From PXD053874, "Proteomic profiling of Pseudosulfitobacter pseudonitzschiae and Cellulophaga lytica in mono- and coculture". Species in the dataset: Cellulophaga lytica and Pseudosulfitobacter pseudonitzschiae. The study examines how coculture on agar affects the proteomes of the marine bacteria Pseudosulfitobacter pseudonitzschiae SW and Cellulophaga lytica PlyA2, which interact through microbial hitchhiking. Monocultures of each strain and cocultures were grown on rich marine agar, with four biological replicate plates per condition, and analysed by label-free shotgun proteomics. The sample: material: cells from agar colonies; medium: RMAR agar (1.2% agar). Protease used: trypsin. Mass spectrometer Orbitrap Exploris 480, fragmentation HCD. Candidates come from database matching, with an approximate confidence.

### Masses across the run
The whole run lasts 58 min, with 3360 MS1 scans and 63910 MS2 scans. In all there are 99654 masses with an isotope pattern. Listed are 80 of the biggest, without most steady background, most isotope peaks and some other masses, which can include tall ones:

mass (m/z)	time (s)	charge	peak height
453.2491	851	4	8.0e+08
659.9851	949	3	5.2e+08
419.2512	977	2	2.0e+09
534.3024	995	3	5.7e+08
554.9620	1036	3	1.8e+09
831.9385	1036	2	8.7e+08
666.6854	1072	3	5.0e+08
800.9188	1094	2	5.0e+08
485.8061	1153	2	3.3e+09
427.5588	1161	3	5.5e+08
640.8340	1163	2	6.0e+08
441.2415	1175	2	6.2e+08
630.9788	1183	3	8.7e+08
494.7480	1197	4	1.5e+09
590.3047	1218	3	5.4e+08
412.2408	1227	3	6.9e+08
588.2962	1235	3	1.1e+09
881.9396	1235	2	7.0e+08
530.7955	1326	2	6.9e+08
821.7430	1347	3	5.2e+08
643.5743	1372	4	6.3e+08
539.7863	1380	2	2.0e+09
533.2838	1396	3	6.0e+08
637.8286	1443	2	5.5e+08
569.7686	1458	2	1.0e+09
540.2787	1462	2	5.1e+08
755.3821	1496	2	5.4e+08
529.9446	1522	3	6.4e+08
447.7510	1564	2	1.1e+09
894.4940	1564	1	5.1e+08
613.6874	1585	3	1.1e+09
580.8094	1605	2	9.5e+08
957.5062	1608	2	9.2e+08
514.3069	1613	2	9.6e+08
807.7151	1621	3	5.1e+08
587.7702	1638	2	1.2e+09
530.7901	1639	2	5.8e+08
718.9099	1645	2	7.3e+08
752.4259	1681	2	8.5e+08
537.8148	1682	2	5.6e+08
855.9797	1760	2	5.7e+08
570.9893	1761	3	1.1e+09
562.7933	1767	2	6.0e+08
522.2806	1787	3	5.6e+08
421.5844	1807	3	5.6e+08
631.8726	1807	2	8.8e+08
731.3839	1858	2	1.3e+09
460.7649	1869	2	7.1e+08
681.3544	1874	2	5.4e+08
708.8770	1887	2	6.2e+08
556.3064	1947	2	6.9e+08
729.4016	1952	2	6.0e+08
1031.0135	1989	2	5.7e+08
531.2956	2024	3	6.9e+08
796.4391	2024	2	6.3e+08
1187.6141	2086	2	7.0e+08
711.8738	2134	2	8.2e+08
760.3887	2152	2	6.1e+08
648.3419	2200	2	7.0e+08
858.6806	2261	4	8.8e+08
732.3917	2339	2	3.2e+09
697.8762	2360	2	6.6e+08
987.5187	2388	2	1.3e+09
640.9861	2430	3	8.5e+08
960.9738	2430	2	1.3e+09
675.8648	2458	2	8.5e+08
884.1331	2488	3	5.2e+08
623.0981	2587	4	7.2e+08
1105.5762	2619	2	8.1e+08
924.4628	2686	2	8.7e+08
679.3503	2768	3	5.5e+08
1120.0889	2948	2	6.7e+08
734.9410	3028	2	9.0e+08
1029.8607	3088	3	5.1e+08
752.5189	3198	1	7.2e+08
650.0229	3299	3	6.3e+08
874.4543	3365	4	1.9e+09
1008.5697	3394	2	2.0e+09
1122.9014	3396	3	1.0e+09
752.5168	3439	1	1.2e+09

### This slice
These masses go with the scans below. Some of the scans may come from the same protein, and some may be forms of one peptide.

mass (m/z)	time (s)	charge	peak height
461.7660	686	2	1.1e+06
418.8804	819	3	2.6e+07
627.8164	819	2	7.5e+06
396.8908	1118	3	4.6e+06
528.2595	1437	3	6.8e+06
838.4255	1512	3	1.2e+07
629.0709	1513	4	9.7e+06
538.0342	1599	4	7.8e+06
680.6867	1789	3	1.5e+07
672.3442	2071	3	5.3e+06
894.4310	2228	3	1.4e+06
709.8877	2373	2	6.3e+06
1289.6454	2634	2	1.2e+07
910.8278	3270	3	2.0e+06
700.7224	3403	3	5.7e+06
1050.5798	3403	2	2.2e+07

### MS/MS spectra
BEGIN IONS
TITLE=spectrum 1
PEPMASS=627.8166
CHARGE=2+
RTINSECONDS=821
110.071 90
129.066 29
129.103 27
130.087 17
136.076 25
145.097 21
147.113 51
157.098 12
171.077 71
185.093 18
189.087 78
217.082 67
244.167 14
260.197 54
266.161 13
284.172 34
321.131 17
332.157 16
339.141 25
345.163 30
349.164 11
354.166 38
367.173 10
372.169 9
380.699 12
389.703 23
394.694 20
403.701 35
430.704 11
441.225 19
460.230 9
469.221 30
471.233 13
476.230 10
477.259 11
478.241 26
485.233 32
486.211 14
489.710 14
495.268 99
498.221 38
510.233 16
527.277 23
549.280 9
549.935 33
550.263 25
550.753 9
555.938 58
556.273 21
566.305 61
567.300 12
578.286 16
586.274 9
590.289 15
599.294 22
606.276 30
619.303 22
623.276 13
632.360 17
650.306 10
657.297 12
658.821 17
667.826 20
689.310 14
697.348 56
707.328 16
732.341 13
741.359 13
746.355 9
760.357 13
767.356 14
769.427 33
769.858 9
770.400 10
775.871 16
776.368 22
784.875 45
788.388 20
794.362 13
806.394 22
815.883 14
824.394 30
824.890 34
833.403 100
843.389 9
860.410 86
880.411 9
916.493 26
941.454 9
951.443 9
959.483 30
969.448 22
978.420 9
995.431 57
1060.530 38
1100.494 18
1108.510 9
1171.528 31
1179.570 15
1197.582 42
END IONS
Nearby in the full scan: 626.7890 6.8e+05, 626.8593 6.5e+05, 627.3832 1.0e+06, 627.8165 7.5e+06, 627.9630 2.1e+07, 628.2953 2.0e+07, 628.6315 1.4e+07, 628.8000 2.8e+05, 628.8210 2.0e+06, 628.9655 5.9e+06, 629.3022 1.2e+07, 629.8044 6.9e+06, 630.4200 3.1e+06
Sequence: SNHFHSGIDIK (0.99)
Explained peaks: 110.07 H immonium, 129.10 y1-H2O, 130.09 y1-NH3, 147.11 y1, 260.20 y2, 321.13 b3-H2O, 339.14 b3, 372.17 int(FHS), 486.21 b4, 489.71 b9-NH3++, 498.22 b9++, 527.28 y9++, 619.30 parent-NH3++, 623.28 b5, 632.36 y6, 769.43 y7, 880.41 b8, 916.49 y8, 978.42 b9-NH3, 995.43 b9, 1108.51 b10

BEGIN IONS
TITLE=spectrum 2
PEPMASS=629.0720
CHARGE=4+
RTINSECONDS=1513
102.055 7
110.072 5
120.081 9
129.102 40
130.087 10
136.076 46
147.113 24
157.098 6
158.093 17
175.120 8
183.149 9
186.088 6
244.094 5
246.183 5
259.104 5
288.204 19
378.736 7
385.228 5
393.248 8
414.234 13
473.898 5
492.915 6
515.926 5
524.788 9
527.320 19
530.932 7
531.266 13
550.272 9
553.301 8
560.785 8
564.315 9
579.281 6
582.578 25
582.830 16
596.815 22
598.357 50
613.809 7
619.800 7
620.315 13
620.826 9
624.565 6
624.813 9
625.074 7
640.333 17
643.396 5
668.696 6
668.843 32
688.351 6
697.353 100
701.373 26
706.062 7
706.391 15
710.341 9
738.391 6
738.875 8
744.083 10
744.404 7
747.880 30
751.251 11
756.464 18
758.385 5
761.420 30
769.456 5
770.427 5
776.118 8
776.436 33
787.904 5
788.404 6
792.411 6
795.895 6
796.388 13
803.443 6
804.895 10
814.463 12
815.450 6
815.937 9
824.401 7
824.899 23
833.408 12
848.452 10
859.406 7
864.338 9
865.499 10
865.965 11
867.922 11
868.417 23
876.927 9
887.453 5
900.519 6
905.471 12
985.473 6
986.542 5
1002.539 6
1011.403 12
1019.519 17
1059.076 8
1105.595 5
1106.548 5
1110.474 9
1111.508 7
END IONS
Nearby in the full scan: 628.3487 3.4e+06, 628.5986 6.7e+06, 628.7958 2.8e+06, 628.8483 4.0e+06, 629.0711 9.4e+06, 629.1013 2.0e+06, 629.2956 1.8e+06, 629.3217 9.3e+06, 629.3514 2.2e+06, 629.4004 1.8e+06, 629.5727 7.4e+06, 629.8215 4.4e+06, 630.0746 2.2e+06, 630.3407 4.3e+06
Sequence: KGEVIAYSGNTGGSSGPHLHFEIR (0.99)
Explained peaks: 102.06 E immonium, 110.07 H immonium, 120.08 F immonium, 136.08 Y immonium, 158.09 y1-NH3, 175.12 y1, 259.10 int(SGN), 288.20 y2, 414.23 b4, 524.79 y8++, 527.32 b5, 553.30 y9++, 560.79 b11++, 564.32 y4, 596.82 y10++, 598.36 b6, 624.57 parent-H2O++++, 624.81 parent-NH3++++, 640.33 y11++, 668.84 y12++, 688.35 y13-H2O++, 697.35 y13++, 701.37 y5, 738.88 y14-H2O++, 747.88 y14++, 761.42 b7, 795.90 y15-H2O++, 796.39 y15-NH3++, 804.90 y15++, 814.46 y6, 824.40 y16-H2O++, 824.90 y16-NH3++, 833.41 y16++, 848.45 b8, 867.92 y17-H2O++, 868.42 y17-NH3++, 876.93 y17++, 905.47 b9, 985.47 y19-NH3++, 1019.52 b10, 1105.60 y9

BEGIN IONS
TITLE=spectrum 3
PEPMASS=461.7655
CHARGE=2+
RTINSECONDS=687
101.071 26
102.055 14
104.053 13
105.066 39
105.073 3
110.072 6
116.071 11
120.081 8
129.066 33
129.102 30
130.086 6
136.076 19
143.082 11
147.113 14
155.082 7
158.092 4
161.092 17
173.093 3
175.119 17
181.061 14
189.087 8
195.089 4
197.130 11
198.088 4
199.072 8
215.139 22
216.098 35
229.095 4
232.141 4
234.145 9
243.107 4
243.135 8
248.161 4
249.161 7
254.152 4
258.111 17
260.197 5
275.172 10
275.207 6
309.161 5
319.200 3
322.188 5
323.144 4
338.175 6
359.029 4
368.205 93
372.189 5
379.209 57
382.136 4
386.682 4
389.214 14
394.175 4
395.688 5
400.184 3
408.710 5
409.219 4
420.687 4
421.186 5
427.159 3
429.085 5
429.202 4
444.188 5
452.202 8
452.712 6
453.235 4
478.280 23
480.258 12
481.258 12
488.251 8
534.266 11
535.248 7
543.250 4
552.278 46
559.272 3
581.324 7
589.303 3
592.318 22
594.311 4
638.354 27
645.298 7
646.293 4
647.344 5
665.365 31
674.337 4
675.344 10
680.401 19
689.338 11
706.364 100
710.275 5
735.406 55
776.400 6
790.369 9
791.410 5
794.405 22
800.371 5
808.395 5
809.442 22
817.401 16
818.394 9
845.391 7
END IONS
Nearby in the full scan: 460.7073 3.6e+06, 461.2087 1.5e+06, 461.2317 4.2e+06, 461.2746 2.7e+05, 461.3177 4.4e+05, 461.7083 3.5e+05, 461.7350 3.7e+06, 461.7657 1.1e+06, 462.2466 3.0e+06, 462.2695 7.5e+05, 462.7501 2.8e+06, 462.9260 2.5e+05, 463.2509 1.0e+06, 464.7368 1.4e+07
Sequence: IEEYIKK (0.45); LEEYLKK (0.45)
The sequence fits with Ile and with Leu.
Explained peaks for the first candidate: 102.06 E immonium, 129.10 y1-H2O, 130.09 y1-NH3, 136.08 Y immonium, 147.11 y1, 215.14 a2, 243.14 b2, 275.21 y2, 535.25 b4, 680.40 y5, 809.44 y6
Looks chimeric with: SQNNVGFR, 2+, precursor 461.23. Ions: 175.12 y1, 216.10 b2, 322.19 y2, 379.21 y3, 444.19 b4, 478.28 y4, 543.25 b5, 592.32 y5, 706.36 y6

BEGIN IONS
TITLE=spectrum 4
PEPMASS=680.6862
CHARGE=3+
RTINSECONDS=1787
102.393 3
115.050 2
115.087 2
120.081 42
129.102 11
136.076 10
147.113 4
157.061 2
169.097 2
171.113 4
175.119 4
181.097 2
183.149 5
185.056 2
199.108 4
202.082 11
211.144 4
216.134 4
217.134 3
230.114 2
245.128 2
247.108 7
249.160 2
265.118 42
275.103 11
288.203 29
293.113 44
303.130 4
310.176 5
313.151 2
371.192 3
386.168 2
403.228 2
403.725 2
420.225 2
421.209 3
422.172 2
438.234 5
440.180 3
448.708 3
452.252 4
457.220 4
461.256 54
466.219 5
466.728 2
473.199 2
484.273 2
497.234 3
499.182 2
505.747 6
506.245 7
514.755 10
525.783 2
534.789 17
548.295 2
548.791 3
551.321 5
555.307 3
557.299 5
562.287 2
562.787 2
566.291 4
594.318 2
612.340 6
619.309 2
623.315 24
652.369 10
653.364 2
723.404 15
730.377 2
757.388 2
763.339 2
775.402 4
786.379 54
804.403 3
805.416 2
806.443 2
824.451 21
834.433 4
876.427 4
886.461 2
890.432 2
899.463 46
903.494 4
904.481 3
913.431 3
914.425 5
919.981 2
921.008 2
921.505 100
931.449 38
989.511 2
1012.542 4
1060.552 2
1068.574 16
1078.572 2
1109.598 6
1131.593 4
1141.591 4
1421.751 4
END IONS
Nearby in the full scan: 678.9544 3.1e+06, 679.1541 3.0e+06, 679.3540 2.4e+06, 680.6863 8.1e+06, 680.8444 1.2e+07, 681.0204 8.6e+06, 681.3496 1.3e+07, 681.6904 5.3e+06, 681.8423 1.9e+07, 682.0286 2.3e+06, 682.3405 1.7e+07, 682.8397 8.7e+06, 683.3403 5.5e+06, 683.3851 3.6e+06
Sequence: SNTTSKPTNPLLYGYDIR (0.99)
Explained peaks: 136.08 Y immonium, 175.12 y1, 185.06 b2-NH3, 202.08 b2, 288.20 y2, 303.13 b3, 313.15 int(PTN), 386.17 b4-H2O, 403.23 y3, 457.22 b9-H2O++, 473.20 b5-H2O, 499.18 int(YGYD), 505.75 b10-H2O++, 506.25 b10-NH3++, 514.76 b10++, 555.31 y9++, 562.29 b11-H2O++, 562.79 b11-NH3++, 566.29 y4, 619.31 b6, 623.32 y5, 786.38 y6, 899.46 y7, 913.43 b9-H2O, 914.43 b9-NH3, 919.98 y16++, 931.45 b9, 1012.54 y8, 1109.60 y9, 1141.59 b11, 1421.75 y12

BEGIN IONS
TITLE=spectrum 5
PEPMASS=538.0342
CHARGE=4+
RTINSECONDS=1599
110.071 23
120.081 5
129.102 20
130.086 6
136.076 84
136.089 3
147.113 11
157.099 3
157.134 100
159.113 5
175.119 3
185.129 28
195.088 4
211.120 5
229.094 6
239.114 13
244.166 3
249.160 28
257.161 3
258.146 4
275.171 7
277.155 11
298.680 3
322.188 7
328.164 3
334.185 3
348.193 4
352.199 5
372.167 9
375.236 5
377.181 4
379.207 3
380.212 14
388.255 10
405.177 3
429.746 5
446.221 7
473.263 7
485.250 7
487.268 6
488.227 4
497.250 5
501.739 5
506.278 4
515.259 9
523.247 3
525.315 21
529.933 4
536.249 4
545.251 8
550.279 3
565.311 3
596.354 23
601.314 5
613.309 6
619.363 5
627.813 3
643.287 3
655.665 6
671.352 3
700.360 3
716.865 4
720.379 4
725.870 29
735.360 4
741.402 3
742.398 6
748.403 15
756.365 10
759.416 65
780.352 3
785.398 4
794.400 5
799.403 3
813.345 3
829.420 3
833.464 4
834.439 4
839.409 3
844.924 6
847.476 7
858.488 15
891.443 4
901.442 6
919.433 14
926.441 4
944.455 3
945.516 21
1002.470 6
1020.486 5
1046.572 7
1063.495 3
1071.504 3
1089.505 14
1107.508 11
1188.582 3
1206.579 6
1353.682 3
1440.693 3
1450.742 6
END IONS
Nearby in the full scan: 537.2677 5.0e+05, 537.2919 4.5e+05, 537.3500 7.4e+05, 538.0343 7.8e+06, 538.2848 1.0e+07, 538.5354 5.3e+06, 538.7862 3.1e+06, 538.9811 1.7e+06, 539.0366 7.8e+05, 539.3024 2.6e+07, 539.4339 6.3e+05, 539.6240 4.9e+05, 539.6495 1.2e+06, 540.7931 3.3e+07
Sequence: ALYITHPSGYTSVYAHLQK (0.99)
Explained peaks: 110.07 H immonium, 129.10 y1-H2O, 130.09 y1-NH3, 136.08 Y immonium, 147.11 y1, 157.13 a2, 185.13 b2, 211.12 int(TH-CO), 239.11 int(TH), 249.16 int(LY-CO), 257.16 y2-H2O, 258.15 y2-NH3, 275.17 y2, 277.16 int(LY), 298.68 y5++, 322.19 int(AHL), 334.19 int(ITH-H2O), 348.19 b3, 352.20 int(ITH), 372.17 int(YAH), 379.21 int(HLQ), 380.21 y6++, 388.26 y3, 405.18 int(PSGY), 429.75 y7++, 473.26 y8++, 485.25 int(YAHL), 515.26 int(YITH), 525.32 y4, 529.93 y14+++, 596.35 y5, 601.31 y16+++, 655.67 y17+++, 716.87 y13-H2O++, 725.87 y13++, 759.42 y6, 785.40 y14-H2O++, 794.40 y14++, 844.92 y15++, 858.49 y7, 945.52 y8, 1046.57 y9, 1353.68 y12, 1450.74 y13

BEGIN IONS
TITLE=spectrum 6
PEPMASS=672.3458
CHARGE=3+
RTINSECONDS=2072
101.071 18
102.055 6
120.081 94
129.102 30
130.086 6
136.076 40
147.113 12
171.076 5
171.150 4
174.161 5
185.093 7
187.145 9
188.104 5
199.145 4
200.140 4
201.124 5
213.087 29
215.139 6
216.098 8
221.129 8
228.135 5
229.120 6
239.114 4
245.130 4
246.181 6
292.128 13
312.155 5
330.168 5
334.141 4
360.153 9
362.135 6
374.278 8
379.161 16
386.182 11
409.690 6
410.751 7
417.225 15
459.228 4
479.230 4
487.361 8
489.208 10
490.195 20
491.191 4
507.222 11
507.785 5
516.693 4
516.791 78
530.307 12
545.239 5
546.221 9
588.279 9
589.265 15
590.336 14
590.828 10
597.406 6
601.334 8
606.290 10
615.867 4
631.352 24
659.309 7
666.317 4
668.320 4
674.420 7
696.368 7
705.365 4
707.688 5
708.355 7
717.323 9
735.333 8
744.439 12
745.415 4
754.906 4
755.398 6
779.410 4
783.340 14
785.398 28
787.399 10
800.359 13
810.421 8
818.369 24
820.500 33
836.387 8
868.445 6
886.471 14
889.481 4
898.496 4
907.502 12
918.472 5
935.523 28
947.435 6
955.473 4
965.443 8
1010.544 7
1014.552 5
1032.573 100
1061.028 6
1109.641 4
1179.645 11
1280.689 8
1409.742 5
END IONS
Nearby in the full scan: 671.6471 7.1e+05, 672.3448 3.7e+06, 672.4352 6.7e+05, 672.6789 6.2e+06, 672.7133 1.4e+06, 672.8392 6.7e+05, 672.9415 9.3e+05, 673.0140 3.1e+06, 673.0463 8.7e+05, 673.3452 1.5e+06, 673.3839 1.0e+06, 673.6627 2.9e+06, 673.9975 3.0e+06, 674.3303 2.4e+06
Sequence: QSYQVETFPDFGELKVK (0.99)
Explained peaks: 101.07 a1, 102.06 E immonium, 120.08 F immonium, 129.10 y1-H2O, 130.09 y1-NH3, 136.08 Y immonium, 147.11 y1, 185.09 int(PD-CO), 188.10 a2, 200.14 int(QV-CO), 201.12 int(VE-CO), 213.09 int(PD), 216.10 b2, 228.14 int(QV), 229.12 int(VE), 245.13 int(FP), 246.18 y2, 292.13 int(YQ), 312.16 int(VET-H2O), 330.17 int(VET), 334.14 int(FGE), 360.15 int(FPD), 362.14 b3-NH3, 374.28 y3, 379.16 b3, 410.75 y7++, 487.36 y4, 489.21 b4-H2O, 490.20 b4-NH3, 507.22 b4, 507.79 y9-H2O++, 516.79 y9++, 546.22 int(PDFGE), 588.28 b5-H2O, 589.27 b5-NH3, 606.29 b5, 659.31 int(PDFGEL), 696.37 y12-H2O++, 705.37 y12++, 717.32 b6-H2O, 735.33 b6, 754.91 y13++, 810.42 y14-NH3++, 818.37 b7-H2O, 820.50 y7, 836.39 b7, 935.52 y8, 965.44 b8-H2O, 1014.55 y9-H2O, 1032.57 y9, 1179.65 y10, 1280.69 y11, 1409.74 y12

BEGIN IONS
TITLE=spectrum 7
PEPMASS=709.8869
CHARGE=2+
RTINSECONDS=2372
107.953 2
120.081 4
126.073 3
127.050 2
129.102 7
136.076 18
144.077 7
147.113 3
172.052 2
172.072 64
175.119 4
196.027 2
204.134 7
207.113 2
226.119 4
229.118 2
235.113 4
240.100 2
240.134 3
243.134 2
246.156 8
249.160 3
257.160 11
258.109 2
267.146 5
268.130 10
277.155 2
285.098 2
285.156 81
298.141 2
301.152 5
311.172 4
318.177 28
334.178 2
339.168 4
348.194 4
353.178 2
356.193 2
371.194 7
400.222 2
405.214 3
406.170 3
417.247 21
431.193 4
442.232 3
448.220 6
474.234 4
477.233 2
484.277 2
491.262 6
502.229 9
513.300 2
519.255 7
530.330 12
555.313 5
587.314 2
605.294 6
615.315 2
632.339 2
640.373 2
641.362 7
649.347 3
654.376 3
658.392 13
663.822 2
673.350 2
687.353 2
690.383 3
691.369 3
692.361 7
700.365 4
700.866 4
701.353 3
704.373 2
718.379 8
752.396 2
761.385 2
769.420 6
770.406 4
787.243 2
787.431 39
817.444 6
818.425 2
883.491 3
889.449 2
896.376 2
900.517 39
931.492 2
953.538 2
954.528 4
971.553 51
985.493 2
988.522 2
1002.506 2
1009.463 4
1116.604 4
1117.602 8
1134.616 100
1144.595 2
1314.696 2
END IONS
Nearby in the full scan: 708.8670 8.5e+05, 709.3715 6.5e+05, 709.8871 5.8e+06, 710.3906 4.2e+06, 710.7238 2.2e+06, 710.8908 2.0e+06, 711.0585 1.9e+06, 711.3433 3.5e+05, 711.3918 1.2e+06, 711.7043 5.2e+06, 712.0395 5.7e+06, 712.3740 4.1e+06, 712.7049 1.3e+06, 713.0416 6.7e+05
Sequence: NGIYAIEQLVNGK (0.99)
Explained peaks: 129.10 y1-H2O, 136.08 Y immonium, 144.08 a2, 147.11 y1, 172.07 b2, 204.13 y2, 240.10 int(EQ-H2O), 243.13 int(IE), 249.16 int(IY-CO), 257.16 a3, 258.11 int(EQ), 267.15 b3-H2O, 268.13 b3-NH3, 277.16 int(IY), 285.16 b3, 301.15 y3-NH3, 318.18 y3, 334.18 int(GIY), 348.19 int(IYA), 371.19 int(IEQ), 400.22 y4-NH3, 405.21 int(GIYA), 417.25 y4, 431.19 b4-NH3, 442.23 int(AIEQ), 448.22 b4, 477.23 int(YAIE), 484.28 int(IEQL), 491.26 a5, 502.23 b5-NH3, 513.30 y5-NH3, 519.26 b5, 530.33 y5, 615.32 b6-NH3, 632.34 b6, 641.36 y6-NH3, 658.39 y6, 761.39 b7, 769.42 y7-H2O, 770.41 y7-NH3, 787.43 y7, 883.49 y8-NH3, 889.45 b8, 900.52 y8, 953.54 y9-H2O, 954.53 y9-NH3, 971.55 y9, 985.49 b9-NH3, 1116.60 y10-H2O, 1134.62 y10

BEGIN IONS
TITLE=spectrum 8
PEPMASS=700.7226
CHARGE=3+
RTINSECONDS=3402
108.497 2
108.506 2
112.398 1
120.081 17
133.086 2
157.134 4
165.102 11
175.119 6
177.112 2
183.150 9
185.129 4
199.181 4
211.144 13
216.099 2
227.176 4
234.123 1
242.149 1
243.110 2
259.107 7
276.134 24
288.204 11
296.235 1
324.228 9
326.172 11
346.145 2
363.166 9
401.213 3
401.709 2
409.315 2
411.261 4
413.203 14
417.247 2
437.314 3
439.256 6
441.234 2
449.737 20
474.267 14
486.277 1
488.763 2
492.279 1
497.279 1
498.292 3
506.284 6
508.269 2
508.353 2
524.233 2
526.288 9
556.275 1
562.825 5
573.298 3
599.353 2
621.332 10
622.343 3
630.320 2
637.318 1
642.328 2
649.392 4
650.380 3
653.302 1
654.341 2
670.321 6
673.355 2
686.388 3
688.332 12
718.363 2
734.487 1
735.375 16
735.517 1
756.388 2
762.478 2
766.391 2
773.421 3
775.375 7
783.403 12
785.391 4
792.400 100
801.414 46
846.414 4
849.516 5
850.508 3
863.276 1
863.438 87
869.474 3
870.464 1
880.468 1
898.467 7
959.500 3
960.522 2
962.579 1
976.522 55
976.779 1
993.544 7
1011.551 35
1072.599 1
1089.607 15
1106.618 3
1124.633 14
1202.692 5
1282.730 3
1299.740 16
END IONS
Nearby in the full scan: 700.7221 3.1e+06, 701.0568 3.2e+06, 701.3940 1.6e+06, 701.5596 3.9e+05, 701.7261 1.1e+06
Sequence: FQSPLDIPLILAGNFGELR (0.99)
Explained peaks: 120.08 F immonium, 157.13 int(LA-CO), 175.12 y1, 183.15 int(PL-CO), 185.13 int(LA), 199.18 int(LI-CO), 211.14 int(PL), 216.10 int(QS), 227.18 int(LI), 242.15 int(LAG), 243.11 int(AGN), 259.11 b2-NH3, 276.13 b2, 288.20 y2, 324.23 int(IPL), 326.17 int(PLD), 363.17 b3, 413.20 int(SPLD), 417.25 y3, 437.31 int(IPLI), 439.26 int(PLDI), 474.27 y4, 488.76 y9++, 508.35 int(PLILA), 556.28 b5-NH3, 573.30 b5, 621.33 y5, 649.39 int(PLDIPL), 650.38 y12++, 670.32 b6-H2O, 688.33 b6, 735.38 y6, 773.42 a7, 775.38 y7-NH3, 783.40 b7-H2O, 792.40 y7, 801.41 b7, 846.41 y8-NH3, 863.44 y8, 898.47 b8, 959.50 y9-NH3, 976.52 y9, 993.54 b9-H2O, 1011.55 b9, 1089.61 y10, 1106.62 b10-H2O, 1124.63 b10, 1202.69 y11, 1299.74 y12

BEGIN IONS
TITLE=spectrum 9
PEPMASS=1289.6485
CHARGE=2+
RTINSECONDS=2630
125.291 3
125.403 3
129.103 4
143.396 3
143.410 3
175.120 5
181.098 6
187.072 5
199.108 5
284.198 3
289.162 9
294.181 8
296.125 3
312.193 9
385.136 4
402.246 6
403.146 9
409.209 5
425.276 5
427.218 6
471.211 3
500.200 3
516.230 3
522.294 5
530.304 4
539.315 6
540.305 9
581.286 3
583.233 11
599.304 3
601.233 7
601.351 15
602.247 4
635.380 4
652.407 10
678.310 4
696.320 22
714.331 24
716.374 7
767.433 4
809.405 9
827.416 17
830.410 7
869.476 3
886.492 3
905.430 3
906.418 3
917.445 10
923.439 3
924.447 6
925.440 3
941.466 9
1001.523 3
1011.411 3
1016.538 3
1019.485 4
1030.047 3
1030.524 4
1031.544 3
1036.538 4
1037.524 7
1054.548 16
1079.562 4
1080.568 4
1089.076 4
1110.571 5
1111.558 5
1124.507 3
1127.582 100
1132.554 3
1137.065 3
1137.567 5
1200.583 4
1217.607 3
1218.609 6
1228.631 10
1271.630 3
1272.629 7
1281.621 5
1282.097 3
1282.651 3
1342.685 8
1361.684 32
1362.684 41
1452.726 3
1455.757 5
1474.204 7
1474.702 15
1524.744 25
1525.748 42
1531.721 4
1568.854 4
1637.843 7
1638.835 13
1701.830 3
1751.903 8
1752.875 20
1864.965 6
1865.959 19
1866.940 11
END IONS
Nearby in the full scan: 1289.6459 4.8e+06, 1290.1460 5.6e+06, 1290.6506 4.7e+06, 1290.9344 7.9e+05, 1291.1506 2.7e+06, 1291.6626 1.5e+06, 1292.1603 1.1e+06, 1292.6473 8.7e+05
Sequence: DATDPTILNLYAYPLSNDAQINR (0.99)
Explained peaks: 175.12 y1, 181.10 int(PT-H2O), 187.07 b2, 199.11 int(PT), 289.16 y2, 294.18 int(PTI-H2O), 312.19 int(PTI), 385.14 b4-H2O, 402.25 y3, 403.15 b4, 425.28 int(PTIL), 427.22 int(DPTI), 500.20 b5, 530.30 y4, 583.23 b6-H2O, 601.35 y5, 652.41 int(PTILNL), 696.32 b7-H2O, 714.33 b7, 716.37 y6, 809.41 b8-H2O, 827.42 b8, 830.41 y7, 917.45 y8, 923.44 b9-H2O, 924.45 b9-NH3, 941.47 b9, 1030.52 y9, 1031.54 y18-NH3++, 1036.54 b10-H2O, 1037.52 b10-NH3, 1054.55 b10, 1079.56 y19-H2O++, 1110.57 y10-NH3, 1127.58 y10, 1137.07 y20-H2O++, 1137.57 y20-NH3++, 1200.58 b11-NH3, 1217.61 b11, 1271.63 b12-NH3, 1272.63 y11-H2O, 1361.68 y12, 1362.68 y12 isotope, 1524.74 y13, 1525.75 y13 isotope, 1531.72 b14-NH3, 1637.84 y14, 1638.84 y14 isotope, 1751.90 y15, 1864.97 y16

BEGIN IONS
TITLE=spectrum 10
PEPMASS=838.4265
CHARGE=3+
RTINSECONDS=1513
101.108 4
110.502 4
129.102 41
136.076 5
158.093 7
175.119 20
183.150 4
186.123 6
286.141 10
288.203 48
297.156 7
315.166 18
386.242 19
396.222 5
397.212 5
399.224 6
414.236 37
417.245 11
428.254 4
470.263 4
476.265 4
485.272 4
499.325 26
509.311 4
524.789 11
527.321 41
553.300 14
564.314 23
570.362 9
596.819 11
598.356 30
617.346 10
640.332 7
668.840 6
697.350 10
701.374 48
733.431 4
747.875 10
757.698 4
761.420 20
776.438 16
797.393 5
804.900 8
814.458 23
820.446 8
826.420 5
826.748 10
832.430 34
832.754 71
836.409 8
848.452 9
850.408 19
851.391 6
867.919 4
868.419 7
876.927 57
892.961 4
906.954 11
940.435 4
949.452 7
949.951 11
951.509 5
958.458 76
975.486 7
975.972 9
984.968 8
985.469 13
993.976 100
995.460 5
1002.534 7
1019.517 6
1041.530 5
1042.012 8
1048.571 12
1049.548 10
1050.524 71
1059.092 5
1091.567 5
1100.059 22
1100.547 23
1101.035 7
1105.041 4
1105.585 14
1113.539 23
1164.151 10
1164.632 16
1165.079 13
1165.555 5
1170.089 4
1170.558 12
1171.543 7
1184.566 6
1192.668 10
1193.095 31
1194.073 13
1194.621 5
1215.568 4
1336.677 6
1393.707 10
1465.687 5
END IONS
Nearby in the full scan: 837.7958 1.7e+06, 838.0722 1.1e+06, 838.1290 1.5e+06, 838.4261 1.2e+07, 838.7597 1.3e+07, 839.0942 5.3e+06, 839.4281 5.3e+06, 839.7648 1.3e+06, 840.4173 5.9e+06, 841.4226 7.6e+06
Same neutral mass as scan 2, at another charge and at about the same time. The peaks in common include that scan's y9++, y10++, y11++, y12++, y13++, y14++, y15++ and y17++.
Sequence: KGEVIAYSGNTGGSSGPHLHFEIR (0.99)
Explained peaks: 101.11 a1, 136.08 Y immonium, 158.09 y1-NH3, 175.12 y1, 186.12 b2, 286.14 int(GEV), 288.20 y2, 297.16 b3-H2O, 315.17 b3, 386.24 a4, 396.22 b4-H2O, 397.21 b4-NH3, 399.22 y6-NH3++, 414.24 b4, 417.25 y3, 476.27 y7++, 499.33 a5, 509.31 b5-H2O, 524.79 y8++, 527.32 b5, 553.30 y9++, 564.31 y4, 570.36 a6, 596.82 y10++, 598.36 b6, 640.33 y11++, 668.84 y12++, 697.35 y13++, 701.37 y5, 733.43 a7, 747.88 y14++, 761.42 b7, 804.90 y15++, 814.46 y6, 832.43 parent-H2O+++, 832.75 parent-NH3+++, 848.45 b8, 850.41 b18++, 867.92 y17-H2O++, 868.42 y17-NH3++, 876.93 y17++, 906.95 b19++, 949.45 y18-H2O++, 949.95 y18-NH3++, 951.51 y7, 958.46 y18++, 975.49 b20++, 984.97 y19-H2O++, 985.47 y19-NH3++, 993.98 y19++, 1019.52 b10, 1042.01 y20-NH3++, 1048.57 y8, 1050.52 y20++, 1100.06 y21++, 1105.59 y9, 1113.54 b22++, 1170.09 b23++, 1184.57 y23-NH3++, 1193.10 y23++, 1336.68 y12, 1393.71 y13, 1465.69 b16

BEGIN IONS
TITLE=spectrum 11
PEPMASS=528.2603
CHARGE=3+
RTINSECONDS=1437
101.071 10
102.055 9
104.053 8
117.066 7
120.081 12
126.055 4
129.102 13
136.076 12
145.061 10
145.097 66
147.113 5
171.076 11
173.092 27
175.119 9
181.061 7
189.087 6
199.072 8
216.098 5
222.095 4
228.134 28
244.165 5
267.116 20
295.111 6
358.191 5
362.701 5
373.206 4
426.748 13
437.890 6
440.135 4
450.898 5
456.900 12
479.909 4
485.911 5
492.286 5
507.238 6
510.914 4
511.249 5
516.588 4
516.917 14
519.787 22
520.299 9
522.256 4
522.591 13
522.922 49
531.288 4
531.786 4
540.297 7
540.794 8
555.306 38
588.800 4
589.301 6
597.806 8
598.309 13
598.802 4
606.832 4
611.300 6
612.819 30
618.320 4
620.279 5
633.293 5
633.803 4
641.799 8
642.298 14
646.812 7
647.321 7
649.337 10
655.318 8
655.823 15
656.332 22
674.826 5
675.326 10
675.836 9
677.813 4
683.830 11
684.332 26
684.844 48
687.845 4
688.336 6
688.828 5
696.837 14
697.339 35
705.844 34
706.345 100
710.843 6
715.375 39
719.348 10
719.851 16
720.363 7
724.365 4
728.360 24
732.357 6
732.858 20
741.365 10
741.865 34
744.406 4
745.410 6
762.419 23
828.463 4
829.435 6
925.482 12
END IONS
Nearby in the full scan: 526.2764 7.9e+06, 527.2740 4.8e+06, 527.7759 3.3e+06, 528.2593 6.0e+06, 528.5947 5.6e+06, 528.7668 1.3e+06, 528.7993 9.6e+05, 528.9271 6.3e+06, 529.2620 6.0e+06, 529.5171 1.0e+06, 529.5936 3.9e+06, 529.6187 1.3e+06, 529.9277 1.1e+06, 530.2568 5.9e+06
Sequence: no confident match

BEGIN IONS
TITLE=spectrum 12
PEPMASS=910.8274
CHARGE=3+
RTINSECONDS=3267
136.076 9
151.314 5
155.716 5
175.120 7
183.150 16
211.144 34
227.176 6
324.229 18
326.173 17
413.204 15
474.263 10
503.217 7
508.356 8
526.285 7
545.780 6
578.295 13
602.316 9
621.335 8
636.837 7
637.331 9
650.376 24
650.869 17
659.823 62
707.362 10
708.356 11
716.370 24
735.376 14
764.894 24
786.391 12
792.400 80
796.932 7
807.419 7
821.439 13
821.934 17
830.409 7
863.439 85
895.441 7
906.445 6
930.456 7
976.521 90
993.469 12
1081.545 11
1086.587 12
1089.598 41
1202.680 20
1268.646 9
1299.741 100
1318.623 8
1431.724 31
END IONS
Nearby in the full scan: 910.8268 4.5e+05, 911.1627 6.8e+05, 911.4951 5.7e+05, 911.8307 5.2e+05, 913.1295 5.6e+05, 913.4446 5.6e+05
Against scan 8, the neutral mass is about 630.31 Da heavier. Recurring here: scan 8's y6, y7, y8, y9, y10, y11, y12 and y12++. Moved by the same mass: that scan's b2 to 906.45 (b7 here), b3 to 993.47 (b8 here), b6 to 1318.62 (b11 here), b7 to 1431.72 (b12 here).
Sequence: YPQNKFQSPLDIPLILAGNFGELR (0.99)
Explained peaks: 136.08 Y immonium, 175.12 y1, 183.15 int(PL-CO), 211.14 int(PL), 227.18 int(LI), 324.23 int(IPL), 326.17 int(PLD), 413.20 int(SPLD), 474.26 y4, 503.22 b4, 545.78 b9++, 602.32 b10++, 621.34 y5, 650.38 y12++, 659.82 b11++, 707.36 b12-H2O++, 716.37 b12++, 735.38 y6, 764.89 b13++, 792.40 y7, 821.44 b14++, 821.93 b14++ isotope, 863.44 y8, 906.45 b7, 976.52 y9, 993.47 b8, 1089.60 y10, 1202.68 y11, 1299.74 y12, 1318.62 b11, 1431.72 b12

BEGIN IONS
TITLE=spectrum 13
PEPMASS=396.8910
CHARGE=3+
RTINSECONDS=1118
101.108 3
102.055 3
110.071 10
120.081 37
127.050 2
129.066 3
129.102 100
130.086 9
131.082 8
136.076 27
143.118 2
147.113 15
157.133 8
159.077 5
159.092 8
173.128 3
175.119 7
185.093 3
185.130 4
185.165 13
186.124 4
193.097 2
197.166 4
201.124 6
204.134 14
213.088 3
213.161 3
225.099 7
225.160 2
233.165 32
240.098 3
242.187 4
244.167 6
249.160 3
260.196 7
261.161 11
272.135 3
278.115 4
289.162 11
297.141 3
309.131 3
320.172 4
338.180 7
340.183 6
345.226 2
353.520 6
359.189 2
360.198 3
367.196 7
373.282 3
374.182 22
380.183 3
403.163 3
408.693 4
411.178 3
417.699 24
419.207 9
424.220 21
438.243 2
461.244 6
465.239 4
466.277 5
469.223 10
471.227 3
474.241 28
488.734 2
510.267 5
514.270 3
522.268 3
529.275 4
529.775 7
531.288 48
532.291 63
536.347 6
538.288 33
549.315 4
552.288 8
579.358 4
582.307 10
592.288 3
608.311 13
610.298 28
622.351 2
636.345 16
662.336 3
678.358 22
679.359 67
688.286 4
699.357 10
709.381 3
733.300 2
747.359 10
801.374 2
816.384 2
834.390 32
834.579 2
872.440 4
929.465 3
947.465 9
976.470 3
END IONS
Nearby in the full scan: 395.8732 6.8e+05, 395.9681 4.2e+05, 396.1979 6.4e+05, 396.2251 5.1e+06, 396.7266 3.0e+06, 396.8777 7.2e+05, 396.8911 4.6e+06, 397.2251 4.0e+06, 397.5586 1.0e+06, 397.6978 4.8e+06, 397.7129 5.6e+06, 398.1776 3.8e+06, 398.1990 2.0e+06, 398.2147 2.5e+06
Sequence: IKISHWGYGK (0.99)
Explained peaks: 101.11 K immonium, 110.07 H immonium, 129.10 y1-H2O, 130.09 y1-NH3, 136.08 Y immonium, 147.11 y1, 159.09 W immonium, 186.12 y2-H2O, 204.13 y2, 225.16 b2-NH3, 242.19 b2, 278.12 int(GYG), 297.14 y5-NH3++, 320.17 int(ISH-H2O), 338.18 int(ISH), 367.20 y3, 374.18 y6++, 408.69 y7-H2O++, 411.18 int(SHW), 417.70 y7++, 424.22 y4, 465.24 y8-H2O++, 466.28 int(KISH), 474.24 y8++, 529.78 y9-NH3++, 538.29 y9++, 579.36 b5, 610.30 y5, 747.36 y6, 816.38 y7-H2O, 834.39 y7, 929.47 y8-H2O, 947.47 y8
Looks chimeric with: LVGGYFNGHPK, 3+, precursor 396.88. Ions: 213.16 b2, 244.17 y2, 438.24 y4, 552.29 y5, 699.36 y6, 976.47 y9

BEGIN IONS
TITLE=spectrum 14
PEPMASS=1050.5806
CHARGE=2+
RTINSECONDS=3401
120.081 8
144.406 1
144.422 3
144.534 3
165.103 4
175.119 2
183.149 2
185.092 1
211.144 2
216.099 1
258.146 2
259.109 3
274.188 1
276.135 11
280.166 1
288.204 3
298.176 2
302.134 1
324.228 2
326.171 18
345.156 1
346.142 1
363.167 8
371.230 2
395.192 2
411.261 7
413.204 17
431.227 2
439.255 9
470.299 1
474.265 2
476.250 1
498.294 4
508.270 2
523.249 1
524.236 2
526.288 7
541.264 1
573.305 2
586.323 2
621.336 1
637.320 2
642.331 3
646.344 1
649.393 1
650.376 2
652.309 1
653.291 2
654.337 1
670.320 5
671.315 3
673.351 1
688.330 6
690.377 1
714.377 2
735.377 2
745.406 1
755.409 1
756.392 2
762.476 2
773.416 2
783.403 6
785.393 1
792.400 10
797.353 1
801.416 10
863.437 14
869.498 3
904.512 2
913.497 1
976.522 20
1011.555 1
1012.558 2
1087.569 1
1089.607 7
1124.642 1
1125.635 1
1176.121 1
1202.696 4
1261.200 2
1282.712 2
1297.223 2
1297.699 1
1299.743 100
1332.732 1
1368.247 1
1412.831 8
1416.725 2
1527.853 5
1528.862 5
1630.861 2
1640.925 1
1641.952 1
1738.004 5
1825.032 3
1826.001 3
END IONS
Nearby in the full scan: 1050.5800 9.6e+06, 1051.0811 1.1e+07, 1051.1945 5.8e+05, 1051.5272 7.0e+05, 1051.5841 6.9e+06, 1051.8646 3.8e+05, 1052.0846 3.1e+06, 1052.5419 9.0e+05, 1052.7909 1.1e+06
The same neutral mass as scan 8, at another charge and at about the same time. The peaks in common include that scan's y6, y7, y8, y9, y10, y11, y12 and y12++.
Sequence: FQSPLDIPLILAGNFGELR (0.99)
Explained peaks: 120.08 F immonium, 175.12 y1, 183.15 int(PL-CO), 185.09 int(SP), 211.14 int(PL), 216.10 int(QS), 259.11 b2-NH3, 276.14 b2, 280.17 int(SPL-H2O), 288.20 y2, 298.18 int(SPL), 324.23 int(IPL), 326.17 int(PLD), 345.16 b3-H2O, 346.14 b3-NH3, 363.17 b3, 413.20 int(SPLD), 439.26 int(PLDI), 474.27 y4, 573.31 b5, 621.34 y5, 649.39 int(PLDIPL), 650.38 y12++, 670.32 b6-H2O, 688.33 b6, 735.38 y6, 773.42 a7, 783.40 b7-H2O, 792.40 y7, 801.42 b7, 863.44 y8, 869.50 y16++, 976.52 y9, 1011.56 b9, 1089.61 y10, 1124.64 b10, 1202.70 y11, 1282.71 y12-NH3, 1299.74 y12, 1412.83 y13, 1527.85 y14, 1528.86 y14 isotope, 1640.93 y15, 1738.00 y16, 1825.03 y17

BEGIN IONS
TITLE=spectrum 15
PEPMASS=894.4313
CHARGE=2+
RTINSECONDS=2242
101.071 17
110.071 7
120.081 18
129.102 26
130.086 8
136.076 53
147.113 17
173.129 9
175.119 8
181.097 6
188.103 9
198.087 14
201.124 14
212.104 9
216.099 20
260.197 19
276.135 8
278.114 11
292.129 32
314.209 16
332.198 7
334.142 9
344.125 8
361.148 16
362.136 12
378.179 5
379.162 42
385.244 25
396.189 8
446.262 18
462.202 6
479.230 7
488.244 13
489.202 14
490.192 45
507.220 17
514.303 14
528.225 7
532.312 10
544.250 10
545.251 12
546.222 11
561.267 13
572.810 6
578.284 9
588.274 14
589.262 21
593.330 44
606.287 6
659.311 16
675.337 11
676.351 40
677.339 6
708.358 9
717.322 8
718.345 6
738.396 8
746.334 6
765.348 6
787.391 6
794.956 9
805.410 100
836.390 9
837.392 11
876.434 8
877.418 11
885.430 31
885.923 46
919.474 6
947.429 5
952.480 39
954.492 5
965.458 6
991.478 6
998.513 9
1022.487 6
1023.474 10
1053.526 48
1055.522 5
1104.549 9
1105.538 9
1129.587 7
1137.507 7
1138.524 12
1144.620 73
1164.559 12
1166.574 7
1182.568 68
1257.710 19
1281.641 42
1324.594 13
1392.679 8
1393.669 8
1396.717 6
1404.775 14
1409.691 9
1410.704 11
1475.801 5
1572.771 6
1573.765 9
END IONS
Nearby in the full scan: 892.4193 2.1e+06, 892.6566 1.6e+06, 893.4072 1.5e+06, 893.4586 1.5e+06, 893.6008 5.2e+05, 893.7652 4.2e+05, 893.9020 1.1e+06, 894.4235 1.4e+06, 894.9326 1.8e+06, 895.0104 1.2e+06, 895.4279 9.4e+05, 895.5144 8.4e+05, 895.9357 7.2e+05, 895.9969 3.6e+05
Relative to scan 6, the neutral mass is about 227.17 Da lighter. Recurring here: that scan's b2, b3, b4, b5 and y1. Shifted by that mass: that scan's y4 to 260.20 (y2 here), y7 to 593.33 (y5 here), y8 to 708.36 (y6 here), y9 to 805.41 (y7 here), y10 to 952.48 (y8 here).
Sequence: QSYQVETFPDFGELK (0.99)
Explained peaks: 101.07 a1, 120.08 F immonium, 129.10 y1-H2O, 130.09 y1-NH3, 136.08 Y immonium, 147.11 y1, 188.10 a2, 198.09 b2-H2O, 216.10 b2, 260.20 y2, 292.13 int(YQ), 334.14 int(FGE), 361.15 b3-H2O, 362.14 b3-NH3, 379.16 b3, 446.26 y4, 490.19 b4-NH3, 507.22 b4, 546.22 int(PDFGE), 588.27 b5-H2O, 589.26 b5-NH3, 593.33 y5, 606.29 b5, 708.36 y6, 717.32 b6-H2O, 805.41 y7, 885.43 parent-H2O++, 885.92 parent-NH3++, 952.48 y8, 1053.53 y9, 1164.56 y10-H2O, 1182.57 y10, 1281.64 y11, 1324.59 b11-H2O, 1392.68 y12-NH3, 1409.69 y12, 1410.70 y12 isotope, 1572.77 y13, 1573.77 y13 isotope

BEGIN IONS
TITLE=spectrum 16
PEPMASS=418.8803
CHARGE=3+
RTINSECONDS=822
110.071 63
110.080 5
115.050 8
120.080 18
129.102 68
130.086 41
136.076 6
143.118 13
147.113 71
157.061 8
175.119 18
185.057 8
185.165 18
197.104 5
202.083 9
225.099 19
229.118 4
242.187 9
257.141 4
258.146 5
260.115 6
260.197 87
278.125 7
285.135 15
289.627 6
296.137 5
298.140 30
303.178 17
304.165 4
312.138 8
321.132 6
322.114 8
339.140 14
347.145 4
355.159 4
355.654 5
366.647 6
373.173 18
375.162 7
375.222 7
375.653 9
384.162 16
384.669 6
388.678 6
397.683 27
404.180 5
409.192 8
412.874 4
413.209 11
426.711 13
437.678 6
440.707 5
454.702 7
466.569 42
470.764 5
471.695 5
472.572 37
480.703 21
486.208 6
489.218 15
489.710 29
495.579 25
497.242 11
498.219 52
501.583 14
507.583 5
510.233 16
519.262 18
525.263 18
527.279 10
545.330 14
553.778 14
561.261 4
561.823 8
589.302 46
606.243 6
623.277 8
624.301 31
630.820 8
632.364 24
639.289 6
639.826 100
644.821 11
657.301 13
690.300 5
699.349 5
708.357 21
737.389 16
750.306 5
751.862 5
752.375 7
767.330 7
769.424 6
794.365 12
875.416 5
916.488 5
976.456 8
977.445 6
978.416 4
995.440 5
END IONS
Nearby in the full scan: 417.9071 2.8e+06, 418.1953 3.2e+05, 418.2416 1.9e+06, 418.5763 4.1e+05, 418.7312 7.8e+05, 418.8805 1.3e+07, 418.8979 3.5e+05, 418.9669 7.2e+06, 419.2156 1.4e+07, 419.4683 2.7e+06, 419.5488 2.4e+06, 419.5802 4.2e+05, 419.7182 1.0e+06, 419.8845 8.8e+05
The same neutral mass as scan 1, at another charge and at about the same time. Shared peaks include that scan's b9, b9++, y1, y2, y6, y7, y8 and y9++.
Sequence: SNHFHSGIDIK (0.99)
Explained peaks: 110.07 H immonium, 120.08 F immonium, 129.10 y1-H2O, 130.09 y1-NH3, 147.11 y1, 185.06 b2-NH3, 202.08 b2, 242.19 y2-H2O, 258.15 int(SGI), 260.20 y2, 312.14 b5++, 321.13 b3-H2O, 322.11 b3-NH3, 339.14 b3, 347.15 b6-NH3++, 355.65 b6++, 373.17 int(SGID), 375.16 b7-H2O++, 375.22 y3, 375.65 b7-NH3++, 384.16 b7++, 412.87 parent-H2O+++, 413.21 parent-NH3+++, 440.71 b8++, 486.21 b4, 489.22 b9-H2O++, 489.71 b9-NH3++, 498.22 b9++, 527.28 y9++, 545.33 y5, 606.24 b5-NH3, 623.28 b5, 632.36 y6, 750.31 b7-NH3, 767.33 b7, 769.42 y7, 916.49 y8, 978.42 b9-NH3, 995.44 b9

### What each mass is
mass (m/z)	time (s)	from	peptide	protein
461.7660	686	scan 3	IEEYIKK (I or L uncertain)	Peptidase M23 (F0RFB5)
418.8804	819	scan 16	SNHFHSGIDIK	Peptidase M23 (F0RFB5)
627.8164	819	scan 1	SNHFHSGIDIK	Peptidase M23 (F0RFB5)
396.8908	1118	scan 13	IKISHWGYGK	Peptidase M23 (F0RFB5)
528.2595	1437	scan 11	unknown	-
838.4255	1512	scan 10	KGEVIAYSGNTGGSSGPHLHFEIR	Peptidase M23 (F0RFB5)
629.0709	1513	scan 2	KGEVIAYSGNTGGSSGPHLHFEIR	Peptidase M23 (F0RFB5)
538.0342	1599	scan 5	ALYITHPSGYTSVYAHLQK	Peptidase M23 (F0RFB5)
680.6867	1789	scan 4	SNTTSKPTNPLLYGYDIR	Peptidase M23 (F0RFB5)
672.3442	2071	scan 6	QSYQVETFPDFGELKVK	Peptidase M23 (F0RFB5)
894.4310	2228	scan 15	QSYQVETFPDFGELK	Peptidase M23 (F0RFB5)
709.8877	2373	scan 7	NGIYAIEQLVNGK	Peptidase M23 (F0RFB5)
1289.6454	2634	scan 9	DATDPTILNLYAYPLSNDAQINR	Peptidase M23 (F0RFB5)
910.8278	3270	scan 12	YPQNKFQSPLDIPLILAGNFGELR	Peptidase M23 (F0RFB5)
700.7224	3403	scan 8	FQSPLDIPLILAGNFGELR	Peptidase M23 (F0RFB5)
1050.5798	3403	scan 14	FQSPLDIPLILAGNFGELR	Peptidase M23 (F0RFB5)

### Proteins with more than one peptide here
- Scans 1, 2, 3, 4, 5, 6, 7, 8, 9, 10, 12, 13, 14, 15 and 16: 12 peptides of Peptidase M23 (Celly_0022, F0RFB5). These scans cover residues 22-56, 76-104, 109-115, 121-202 and 247-259 of its 563 residues.